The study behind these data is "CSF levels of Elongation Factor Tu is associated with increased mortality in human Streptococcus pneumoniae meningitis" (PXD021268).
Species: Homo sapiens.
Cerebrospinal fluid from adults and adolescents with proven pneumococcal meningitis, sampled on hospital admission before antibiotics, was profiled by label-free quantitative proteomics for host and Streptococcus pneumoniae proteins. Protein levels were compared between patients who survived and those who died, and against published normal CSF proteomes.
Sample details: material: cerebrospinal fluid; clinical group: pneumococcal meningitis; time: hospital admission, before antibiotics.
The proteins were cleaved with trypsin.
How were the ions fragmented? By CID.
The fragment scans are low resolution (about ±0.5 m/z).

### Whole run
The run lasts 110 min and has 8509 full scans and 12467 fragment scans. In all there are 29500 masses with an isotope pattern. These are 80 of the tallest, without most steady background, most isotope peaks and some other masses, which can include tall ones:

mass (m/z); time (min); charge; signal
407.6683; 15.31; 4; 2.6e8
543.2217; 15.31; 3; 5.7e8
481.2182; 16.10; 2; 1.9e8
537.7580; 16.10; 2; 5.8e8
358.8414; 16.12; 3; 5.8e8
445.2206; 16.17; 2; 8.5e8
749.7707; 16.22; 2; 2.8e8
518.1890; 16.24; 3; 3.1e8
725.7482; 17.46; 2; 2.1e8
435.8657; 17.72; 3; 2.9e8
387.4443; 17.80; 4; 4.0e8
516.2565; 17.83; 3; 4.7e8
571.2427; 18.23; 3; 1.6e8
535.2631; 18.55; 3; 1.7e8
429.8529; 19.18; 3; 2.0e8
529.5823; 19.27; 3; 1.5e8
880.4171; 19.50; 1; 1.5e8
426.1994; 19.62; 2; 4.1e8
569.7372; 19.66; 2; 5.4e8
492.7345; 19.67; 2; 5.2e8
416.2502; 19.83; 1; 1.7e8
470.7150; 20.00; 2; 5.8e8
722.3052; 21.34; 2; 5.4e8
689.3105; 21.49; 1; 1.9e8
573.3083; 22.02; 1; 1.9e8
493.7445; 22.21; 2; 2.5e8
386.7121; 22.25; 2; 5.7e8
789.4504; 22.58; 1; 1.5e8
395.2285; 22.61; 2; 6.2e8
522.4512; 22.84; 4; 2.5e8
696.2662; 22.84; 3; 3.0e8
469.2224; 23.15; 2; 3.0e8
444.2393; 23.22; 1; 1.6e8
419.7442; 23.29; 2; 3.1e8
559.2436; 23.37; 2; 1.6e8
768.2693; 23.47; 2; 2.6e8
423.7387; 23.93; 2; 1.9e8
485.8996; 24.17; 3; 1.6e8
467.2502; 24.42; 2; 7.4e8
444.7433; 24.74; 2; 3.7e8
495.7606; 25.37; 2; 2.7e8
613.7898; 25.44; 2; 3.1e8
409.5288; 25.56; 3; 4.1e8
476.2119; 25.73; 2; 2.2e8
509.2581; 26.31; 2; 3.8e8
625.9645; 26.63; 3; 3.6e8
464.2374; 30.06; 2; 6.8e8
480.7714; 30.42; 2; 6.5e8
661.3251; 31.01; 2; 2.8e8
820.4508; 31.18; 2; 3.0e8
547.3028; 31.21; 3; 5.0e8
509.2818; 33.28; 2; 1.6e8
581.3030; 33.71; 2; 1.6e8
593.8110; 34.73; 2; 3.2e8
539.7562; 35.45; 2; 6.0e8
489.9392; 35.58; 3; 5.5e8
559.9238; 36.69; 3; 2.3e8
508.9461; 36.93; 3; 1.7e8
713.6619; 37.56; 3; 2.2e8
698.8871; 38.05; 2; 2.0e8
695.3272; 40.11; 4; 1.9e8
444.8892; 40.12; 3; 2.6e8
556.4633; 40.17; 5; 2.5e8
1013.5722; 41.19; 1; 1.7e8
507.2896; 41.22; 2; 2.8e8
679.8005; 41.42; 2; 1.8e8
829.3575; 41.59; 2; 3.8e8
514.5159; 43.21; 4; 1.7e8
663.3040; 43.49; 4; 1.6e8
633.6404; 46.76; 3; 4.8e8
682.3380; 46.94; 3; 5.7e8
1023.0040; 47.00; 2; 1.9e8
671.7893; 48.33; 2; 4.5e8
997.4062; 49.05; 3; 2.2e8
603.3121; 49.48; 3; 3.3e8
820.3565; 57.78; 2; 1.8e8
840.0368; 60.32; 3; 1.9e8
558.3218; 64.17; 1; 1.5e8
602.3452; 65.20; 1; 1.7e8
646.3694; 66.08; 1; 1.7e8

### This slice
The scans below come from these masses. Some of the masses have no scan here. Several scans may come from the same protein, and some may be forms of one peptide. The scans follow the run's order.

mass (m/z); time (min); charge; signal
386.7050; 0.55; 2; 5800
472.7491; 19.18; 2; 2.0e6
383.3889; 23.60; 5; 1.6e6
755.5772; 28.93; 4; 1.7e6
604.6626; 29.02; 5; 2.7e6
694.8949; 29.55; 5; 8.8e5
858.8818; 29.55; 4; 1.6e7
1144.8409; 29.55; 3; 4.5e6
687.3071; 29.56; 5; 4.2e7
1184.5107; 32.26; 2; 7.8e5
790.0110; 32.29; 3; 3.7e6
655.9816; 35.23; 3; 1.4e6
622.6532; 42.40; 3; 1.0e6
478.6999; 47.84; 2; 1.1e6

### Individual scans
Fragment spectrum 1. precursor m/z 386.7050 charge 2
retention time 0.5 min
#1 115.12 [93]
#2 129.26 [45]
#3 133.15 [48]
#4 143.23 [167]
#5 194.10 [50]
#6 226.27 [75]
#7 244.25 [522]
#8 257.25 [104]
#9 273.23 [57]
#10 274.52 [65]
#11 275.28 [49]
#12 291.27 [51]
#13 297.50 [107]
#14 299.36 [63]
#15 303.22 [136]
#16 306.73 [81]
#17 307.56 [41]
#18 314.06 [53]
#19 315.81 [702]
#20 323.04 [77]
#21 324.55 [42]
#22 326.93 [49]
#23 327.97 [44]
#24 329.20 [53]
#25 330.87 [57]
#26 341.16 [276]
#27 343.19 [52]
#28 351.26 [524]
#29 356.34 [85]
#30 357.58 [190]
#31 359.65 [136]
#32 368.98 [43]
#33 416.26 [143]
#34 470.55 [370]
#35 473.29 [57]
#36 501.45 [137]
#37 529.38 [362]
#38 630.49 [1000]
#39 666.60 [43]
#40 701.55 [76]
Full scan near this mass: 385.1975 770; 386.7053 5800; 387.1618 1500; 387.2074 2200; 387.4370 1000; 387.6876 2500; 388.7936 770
Explained peaks:
416.26,y4
529.38,y5
244.25,b2
357.58,b3
129.26,y1-18
341.16,y3-18
226.27,b2-18
329.20,a3
Sequences that fit:
- KDIGPN(+0.98)K [fair]

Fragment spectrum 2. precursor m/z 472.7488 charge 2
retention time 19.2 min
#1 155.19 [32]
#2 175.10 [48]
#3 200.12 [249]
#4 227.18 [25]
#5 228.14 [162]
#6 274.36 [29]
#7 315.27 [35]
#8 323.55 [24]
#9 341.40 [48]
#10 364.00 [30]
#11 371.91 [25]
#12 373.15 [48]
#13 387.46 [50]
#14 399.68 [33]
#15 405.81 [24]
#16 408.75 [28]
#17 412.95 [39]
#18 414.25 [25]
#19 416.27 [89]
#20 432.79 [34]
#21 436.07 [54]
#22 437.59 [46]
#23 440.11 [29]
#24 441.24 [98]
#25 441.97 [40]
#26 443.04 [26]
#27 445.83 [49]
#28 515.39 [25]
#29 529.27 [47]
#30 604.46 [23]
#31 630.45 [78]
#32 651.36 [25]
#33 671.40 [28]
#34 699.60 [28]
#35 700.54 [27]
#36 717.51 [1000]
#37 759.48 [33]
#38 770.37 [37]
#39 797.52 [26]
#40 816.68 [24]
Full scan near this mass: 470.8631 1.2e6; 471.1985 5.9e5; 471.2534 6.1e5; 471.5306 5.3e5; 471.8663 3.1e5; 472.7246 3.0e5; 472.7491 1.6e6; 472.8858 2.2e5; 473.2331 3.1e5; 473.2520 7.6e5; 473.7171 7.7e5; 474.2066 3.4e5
Explained peaks:
175.10,y1
274.36,y2
387.46,y3
630.45,y5
717.51,y6
816.68,y7
228.14,b2
315.27,b3
671.40,b6
770.37,b7
699.60,y6-18
200.12,a2
Sequences that fit:
- (+57.02)-AVSNEIVR [fair]

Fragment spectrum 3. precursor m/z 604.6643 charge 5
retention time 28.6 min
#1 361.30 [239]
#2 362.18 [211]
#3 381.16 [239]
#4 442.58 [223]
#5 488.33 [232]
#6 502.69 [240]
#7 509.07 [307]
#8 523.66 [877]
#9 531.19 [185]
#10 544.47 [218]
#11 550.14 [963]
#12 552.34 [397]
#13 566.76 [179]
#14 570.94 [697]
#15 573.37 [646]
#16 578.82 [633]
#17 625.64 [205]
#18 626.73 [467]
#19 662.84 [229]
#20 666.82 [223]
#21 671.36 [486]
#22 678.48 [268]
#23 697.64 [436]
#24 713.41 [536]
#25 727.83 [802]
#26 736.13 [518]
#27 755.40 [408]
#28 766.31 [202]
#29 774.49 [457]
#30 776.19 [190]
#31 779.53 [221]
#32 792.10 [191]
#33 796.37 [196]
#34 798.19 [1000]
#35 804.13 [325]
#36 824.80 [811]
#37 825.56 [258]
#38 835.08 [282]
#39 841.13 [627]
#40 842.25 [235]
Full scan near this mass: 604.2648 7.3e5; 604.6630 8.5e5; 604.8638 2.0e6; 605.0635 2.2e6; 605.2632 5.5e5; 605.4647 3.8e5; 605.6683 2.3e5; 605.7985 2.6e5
Explained peaks:
361.30,y3
570.94,y9(2+)
662.84,y11(2+)
776.19,y13(2+)
824.80,y14(2+)
550.14,y14(3+)
697.64,y18(3+)
779.53,b21(3+)
766.31,y6-17
Sequences that fit:
- LPEC(+57.02)EADDGC(+57.02)PKPPEIAHGYVEH(+57.02)SVR [speculative]
- LPEC(+57.02)EADDGC(+57.02)PKPPEIAH(+57.02)GYVEHSVR [speculative]
- LPEC(+57.02)EADDGC(+57.02)PKPPEIAHGYVE(+57.02)HSVR [speculative]

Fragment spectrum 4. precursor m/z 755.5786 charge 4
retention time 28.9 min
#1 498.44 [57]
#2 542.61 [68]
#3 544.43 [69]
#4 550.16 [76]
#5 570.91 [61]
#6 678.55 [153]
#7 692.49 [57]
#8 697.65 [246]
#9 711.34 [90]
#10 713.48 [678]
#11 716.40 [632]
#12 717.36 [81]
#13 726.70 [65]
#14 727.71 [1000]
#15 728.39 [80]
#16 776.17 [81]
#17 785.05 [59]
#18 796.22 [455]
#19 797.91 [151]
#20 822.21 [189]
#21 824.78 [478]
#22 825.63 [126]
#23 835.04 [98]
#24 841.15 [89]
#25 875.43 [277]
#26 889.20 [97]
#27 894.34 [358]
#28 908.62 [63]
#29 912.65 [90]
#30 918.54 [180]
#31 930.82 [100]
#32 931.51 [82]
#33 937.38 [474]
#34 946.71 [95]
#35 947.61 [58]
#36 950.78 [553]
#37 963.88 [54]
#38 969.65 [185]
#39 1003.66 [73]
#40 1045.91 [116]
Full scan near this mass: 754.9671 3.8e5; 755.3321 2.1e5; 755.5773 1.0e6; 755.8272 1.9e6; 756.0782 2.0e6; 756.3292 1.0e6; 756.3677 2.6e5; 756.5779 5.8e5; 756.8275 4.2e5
Explained peaks:
498.44,y4
946.71,y8
570.91,y9(2+)
727.71,y12(2+)
776.17,y13(2+)
824.78,y14(2+)
937.38,y16(2+)
1045.91,y18(2+)
697.65,y18(3+)
841.15,y22(3+)
894.34,y23(3+)
711.34,b19(3+)
912.65,b8-18
969.65,b9-18 or y25(3+)
947.61,y8+i
Sequences that fit:
- LPEC(+57.02)EADDGC(+57.02)PKPPEIAH(+57.02)GYVEHSVR [speculative]
- LPEC(+57.02)EADDGC(+57.02)PKPPEIAHGYVEH(+57.02)SVR [speculative]
- LPEC(+57.02)EADDGC(+57.02)PKPPEIAHGYVE(+57.02)HSVR [speculative]
- LPEC(+57.02)EADDGC(+57.02)PKPPE(+57.02)IAHGYVEHSVR [speculative]

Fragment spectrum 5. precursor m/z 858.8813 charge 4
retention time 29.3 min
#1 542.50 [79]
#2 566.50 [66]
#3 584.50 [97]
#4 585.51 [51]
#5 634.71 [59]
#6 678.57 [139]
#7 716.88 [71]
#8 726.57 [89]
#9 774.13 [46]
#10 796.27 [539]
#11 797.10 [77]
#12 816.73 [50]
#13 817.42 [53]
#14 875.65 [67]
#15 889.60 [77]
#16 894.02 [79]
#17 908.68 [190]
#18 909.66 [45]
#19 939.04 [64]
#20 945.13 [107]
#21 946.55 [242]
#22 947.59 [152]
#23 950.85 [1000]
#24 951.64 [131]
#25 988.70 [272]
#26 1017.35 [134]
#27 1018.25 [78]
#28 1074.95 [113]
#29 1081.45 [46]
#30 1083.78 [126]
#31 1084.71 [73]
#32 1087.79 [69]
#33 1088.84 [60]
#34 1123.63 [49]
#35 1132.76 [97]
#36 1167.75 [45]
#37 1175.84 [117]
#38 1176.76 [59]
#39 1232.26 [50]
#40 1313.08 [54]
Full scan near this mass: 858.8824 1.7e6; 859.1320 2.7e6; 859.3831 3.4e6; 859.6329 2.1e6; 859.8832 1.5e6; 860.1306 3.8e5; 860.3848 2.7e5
Explained peaks:
726.57,y6
889.60,y7
946.55,y8
542.50,y9(2+)
796.27,y14(2+)
908.68,y16(2+)
988.70,y17(2+)
1017.35,y18(2+)
678.57,y18(3+)
1167.75,y21(2+)
1232.26,y22(2+)
950.85,y25(3+)
584.50,b6
1175.84,b22(2+)
566.50,b6-18
1074.95,y19(2+) or b20-18(2+)
1083.78,b20(2+) or y9
947.59,y8+i
Sequences that fit:
- AVGDKLPEC(+57.02)EADDGC(+57.02)PKPPEIAHGYVEHSVR [firm]

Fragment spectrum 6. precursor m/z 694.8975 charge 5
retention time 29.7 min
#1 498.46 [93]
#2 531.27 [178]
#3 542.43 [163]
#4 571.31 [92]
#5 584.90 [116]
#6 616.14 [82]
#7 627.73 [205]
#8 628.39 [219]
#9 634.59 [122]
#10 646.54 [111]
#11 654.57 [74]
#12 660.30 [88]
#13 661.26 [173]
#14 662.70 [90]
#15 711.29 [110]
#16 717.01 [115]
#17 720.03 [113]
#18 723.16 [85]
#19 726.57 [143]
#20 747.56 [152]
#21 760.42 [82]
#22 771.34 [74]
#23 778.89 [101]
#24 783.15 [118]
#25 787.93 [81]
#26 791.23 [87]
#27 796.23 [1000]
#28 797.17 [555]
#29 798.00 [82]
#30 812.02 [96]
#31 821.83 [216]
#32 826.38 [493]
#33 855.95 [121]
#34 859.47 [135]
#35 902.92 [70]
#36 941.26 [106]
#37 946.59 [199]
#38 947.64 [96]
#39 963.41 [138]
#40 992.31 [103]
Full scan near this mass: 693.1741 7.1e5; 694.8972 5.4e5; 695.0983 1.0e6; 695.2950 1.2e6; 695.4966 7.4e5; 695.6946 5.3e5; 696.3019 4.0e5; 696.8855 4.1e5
Explained peaks:
498.46,y4
726.57,y6
946.59,y8
634.59,y11(2+)
796.23,y14(2+)
720.03,b13(2+)
941.26,b17(2+)
947.64,y8+i
Sequences that fit:
- AVGDKLPEC(+57.02)EADDGC(+57.02)PKPPEIAHGYVEHSVR + a calcium ion in place of two protons (+37.947 Da) (site open) [tentative]

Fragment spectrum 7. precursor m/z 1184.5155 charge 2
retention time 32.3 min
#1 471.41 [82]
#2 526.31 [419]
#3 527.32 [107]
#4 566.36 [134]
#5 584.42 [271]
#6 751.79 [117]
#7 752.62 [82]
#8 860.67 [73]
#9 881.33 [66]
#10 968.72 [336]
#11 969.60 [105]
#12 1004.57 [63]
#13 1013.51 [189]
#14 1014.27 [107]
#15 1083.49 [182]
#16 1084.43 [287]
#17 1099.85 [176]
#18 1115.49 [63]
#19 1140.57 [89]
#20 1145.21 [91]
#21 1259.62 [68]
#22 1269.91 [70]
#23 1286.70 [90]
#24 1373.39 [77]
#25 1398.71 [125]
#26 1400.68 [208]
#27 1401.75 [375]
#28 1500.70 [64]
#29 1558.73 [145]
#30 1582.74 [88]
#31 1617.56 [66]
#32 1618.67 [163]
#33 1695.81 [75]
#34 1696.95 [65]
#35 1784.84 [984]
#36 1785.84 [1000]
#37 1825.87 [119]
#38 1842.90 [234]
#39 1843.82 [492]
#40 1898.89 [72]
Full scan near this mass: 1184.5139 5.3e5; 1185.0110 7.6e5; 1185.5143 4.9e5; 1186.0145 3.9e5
Explained peaks:
526.31,y5
968.72,y9
1398.71,y13
1558.73,y14
1784.84,y16
1013.51,y18(2+)
1099.85,y20(2+)
471.41,b5
584.42,b6
1400.68,b13
1617.56,b15
1842.90,b17
1004.57,y18-18(2+)
566.36,b6-18
1825.87,b17-17
1083.49,y10 or b20(2+)
527.32,y5+i
969.60,y9+i
1785.84,y16+i
Sequences that fit:
- AVGDKLPEC(+57.02)EADDGC(+57.02)PKPPEIA [good]

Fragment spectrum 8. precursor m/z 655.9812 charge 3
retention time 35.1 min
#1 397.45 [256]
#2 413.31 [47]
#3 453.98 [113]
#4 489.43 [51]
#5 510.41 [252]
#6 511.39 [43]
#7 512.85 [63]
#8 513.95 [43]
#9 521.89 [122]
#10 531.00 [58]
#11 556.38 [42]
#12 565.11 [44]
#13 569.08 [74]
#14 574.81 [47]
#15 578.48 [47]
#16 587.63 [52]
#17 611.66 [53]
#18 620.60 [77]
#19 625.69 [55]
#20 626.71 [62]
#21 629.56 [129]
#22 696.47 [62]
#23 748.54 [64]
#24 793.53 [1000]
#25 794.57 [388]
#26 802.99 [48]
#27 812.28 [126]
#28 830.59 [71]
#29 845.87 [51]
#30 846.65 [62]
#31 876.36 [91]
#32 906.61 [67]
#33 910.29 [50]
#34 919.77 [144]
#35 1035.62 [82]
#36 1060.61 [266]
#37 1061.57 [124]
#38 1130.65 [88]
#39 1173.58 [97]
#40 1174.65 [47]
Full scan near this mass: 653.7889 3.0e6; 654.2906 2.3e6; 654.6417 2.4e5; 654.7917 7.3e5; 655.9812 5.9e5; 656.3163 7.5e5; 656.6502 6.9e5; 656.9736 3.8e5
Explained peaks:
413.31,y3
510.41,y4
696.47,y5
793.53,y6
397.45,y6(2+)
906.61,y7
453.98,y7(2+)
1035.62,y8
569.08,y9(2+)
812.28,y13(2+)
876.36,y15(2+)
919.77,y16(2+)
830.59,b8
1060.61,b10
531.00,b10(2+)
1173.58,b11
587.63,b11(2+)
802.99,y13-18(2+)
521.89,b10-18(2+)
511.39,y4+i
794.57,y6+i
1061.57,b10+i
1174.65,b11+i
Sequences that fit:
- KSGAQATWTELPWPHEK [firm]

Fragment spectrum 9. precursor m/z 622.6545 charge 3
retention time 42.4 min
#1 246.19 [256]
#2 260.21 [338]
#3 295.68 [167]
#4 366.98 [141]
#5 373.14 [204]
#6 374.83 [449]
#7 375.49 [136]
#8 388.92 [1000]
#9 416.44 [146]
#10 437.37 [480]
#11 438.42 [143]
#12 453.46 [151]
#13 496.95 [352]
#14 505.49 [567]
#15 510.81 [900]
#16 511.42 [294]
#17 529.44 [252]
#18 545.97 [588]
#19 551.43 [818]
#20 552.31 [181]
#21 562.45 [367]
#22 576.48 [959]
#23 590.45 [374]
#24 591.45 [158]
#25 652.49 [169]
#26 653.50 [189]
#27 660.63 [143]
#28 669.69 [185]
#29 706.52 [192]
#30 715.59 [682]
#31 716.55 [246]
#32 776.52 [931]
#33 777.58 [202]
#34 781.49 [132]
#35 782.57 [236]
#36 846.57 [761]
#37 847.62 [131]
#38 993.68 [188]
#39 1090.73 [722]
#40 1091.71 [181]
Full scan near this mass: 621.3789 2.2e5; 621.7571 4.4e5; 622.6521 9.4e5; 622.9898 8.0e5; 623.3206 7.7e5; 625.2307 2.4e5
Explained peaks:
416.44,y3
529.44,y4
715.59,y6
993.68,y8
1090.73,y9
545.97,y9(2+)
260.21,b4(2+)
590.45,b5
295.68,b5(2+)
776.52,b6
388.92,b6(2+)
437.37,b7(2+)
510.81,b8(2+)
576.48,b9(2+)
669.69,b11(2+)
782.57,y13-18(2+)
660.63,b11-18(2+)
562.45,a5
846.57,y7 or b14(2+)
591.45,b5+i
716.55,y6+i
777.58,b6+i
1091.71,y9+i
Sequences that fit:
- (+57.02)-ARPHAWPFMVSLQLR [tentative]
- ARPH(+57.02)AWPFMVSLQLR [speculative]

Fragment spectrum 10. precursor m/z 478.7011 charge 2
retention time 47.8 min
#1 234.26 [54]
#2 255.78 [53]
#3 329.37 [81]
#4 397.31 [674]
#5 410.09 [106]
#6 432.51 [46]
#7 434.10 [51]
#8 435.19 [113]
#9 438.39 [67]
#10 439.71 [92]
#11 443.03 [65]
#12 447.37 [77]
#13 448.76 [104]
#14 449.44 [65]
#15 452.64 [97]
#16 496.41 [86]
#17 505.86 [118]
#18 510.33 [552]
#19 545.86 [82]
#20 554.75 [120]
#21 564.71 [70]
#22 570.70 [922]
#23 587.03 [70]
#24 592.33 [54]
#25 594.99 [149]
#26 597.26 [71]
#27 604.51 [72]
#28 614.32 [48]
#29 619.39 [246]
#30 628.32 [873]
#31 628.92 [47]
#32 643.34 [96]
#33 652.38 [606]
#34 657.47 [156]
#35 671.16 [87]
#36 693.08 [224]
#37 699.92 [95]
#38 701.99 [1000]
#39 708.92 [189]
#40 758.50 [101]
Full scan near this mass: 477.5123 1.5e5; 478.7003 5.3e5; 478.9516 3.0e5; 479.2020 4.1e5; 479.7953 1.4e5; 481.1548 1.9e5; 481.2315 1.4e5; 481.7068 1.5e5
Explained peaks:
435.19,y3
594.99,y4
Sequences that fit:
- FTLC(+57.02)WTE [speculative]
- M(+15.99)DEGVNFK picked at isotope +1 [speculative]

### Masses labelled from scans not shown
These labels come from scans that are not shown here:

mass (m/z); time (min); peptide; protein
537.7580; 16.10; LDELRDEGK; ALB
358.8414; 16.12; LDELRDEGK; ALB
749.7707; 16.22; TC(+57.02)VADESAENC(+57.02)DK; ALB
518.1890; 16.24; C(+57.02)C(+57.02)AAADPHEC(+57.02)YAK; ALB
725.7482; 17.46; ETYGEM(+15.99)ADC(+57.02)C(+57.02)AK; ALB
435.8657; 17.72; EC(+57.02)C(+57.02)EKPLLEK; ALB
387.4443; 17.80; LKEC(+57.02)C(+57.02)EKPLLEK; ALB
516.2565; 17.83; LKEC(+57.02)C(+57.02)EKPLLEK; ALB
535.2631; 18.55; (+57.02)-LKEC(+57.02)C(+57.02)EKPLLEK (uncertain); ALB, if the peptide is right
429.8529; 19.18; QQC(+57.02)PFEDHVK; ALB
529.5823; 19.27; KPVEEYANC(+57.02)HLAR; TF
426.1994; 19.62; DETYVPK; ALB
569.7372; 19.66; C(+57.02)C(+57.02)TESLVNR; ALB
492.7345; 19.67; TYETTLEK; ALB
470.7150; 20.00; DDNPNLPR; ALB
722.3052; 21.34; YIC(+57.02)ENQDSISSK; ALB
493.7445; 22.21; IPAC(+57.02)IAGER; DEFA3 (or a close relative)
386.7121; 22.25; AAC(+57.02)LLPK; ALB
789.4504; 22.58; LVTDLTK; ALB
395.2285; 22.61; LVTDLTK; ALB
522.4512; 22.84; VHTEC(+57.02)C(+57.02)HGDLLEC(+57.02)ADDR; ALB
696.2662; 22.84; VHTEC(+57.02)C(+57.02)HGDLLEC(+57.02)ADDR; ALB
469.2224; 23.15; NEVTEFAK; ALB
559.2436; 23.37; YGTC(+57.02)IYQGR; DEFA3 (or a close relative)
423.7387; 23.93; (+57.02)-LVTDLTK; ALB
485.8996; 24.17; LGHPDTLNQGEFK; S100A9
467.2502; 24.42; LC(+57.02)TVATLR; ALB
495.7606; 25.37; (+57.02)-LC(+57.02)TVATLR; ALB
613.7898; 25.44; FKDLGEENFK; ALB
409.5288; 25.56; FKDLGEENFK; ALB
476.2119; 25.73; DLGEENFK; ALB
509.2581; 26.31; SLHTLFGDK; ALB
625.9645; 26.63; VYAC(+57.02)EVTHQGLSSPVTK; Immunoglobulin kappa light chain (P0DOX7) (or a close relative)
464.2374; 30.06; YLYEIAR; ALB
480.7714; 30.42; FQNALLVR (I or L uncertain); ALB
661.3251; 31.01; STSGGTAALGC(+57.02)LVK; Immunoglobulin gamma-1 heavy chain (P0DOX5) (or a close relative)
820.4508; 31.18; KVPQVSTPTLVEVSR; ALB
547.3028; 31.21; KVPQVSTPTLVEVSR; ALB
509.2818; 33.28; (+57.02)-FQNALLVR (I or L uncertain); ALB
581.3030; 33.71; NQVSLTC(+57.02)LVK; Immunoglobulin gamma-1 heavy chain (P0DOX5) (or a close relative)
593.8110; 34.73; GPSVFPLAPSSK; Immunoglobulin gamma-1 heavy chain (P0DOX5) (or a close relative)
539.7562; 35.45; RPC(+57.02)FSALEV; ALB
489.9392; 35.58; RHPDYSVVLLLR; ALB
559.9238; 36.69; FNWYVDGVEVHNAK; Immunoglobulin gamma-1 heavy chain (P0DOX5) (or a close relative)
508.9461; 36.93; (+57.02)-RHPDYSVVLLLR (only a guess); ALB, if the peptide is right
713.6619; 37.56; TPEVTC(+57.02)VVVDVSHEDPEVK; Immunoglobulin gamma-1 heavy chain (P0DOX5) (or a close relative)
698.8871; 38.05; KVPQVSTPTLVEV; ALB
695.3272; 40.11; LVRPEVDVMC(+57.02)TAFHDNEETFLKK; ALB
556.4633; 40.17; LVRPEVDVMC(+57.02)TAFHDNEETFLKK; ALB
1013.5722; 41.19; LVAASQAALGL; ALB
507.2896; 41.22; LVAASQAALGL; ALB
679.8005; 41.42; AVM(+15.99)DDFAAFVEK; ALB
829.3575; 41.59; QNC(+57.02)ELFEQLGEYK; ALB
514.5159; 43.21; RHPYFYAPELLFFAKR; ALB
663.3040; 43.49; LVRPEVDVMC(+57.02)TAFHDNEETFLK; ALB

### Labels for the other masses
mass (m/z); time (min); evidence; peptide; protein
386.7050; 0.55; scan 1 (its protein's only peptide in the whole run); KDIGPN(+0.98)K (uncertain); HSPA2, if the peptide is right (rests on one peptide)
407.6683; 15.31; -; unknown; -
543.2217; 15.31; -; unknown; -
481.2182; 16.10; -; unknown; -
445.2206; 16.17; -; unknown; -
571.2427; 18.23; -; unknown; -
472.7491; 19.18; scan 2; (+57.02)-AVSNEIVR (uncertain); MPO, if the peptide is right
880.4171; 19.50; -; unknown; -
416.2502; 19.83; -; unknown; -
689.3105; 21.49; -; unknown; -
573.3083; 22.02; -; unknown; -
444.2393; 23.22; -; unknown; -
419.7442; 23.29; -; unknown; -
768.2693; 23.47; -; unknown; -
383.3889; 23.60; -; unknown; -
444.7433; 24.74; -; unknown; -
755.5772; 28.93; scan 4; LPEC(+57.02)EADDGC(+57.02)PKPPEIAH(+57.02)GYVEHSVR (only a guess); HP, if the peptide is right
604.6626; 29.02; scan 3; LPEC(+57.02)EADDGC(+57.02)PKPPEIAHGYVEH(+57.02)SVR (only a guess); HP, if the peptide is right
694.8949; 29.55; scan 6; AVGDKLPEC(+57.02)EADDGC(+57.02)PKPPEIAHGYVEHSVR plus a calcium ion in place of two protons (+37.947 Da), site not determined (only a guess); HP, if the peptide is right
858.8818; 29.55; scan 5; AVGDKLPEC(+57.02)EADDGC(+57.02)PKPPEIAHGYVEHSVR; HP
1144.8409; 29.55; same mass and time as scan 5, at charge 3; AVGDKLPEC(+57.02)EADDGC(+57.02)PKPPEIAHGYVEHSVR; HP
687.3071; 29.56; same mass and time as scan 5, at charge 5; AVGDKLPEC(+57.02)EADDGC(+57.02)PKPPEIAHGYVEHSVR; HP
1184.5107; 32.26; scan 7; AVGDKLPEC(+57.02)EADDGC(+57.02)PKPPEIA; HP
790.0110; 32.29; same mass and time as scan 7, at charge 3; AVGDKLPEC(+57.02)EADDGC(+57.02)PKPPEIA; HP
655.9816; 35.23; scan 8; KSGAQATWTELPWPHEK; HPX
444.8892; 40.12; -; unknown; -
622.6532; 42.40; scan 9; (+57.02)-ARPHAWPFMVSLQLR (uncertain); ELANE, if the peptide is right
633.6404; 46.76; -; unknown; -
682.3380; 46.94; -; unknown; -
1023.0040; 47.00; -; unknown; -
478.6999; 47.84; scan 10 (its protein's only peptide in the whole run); FTLC(+57.02)WTE (only a guess); FKTN, if the peptide is right (rests on one peptide)
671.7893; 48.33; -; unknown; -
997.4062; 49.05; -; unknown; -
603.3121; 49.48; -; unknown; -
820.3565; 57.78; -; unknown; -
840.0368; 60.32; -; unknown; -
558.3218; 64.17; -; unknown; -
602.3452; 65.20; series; likely an ethoxylated polymer, one of a series with steps of C2H4O; -
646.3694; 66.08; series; likely an ethoxylated polymer, one of a series with steps of C2H4O; -

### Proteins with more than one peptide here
- Scans 5 and 7: 2 peptides of Haptoglobin (HP, P00738). These scans cover residues 78-108 of its 406 residues. Scans 3, 4 and 6 may belong here too.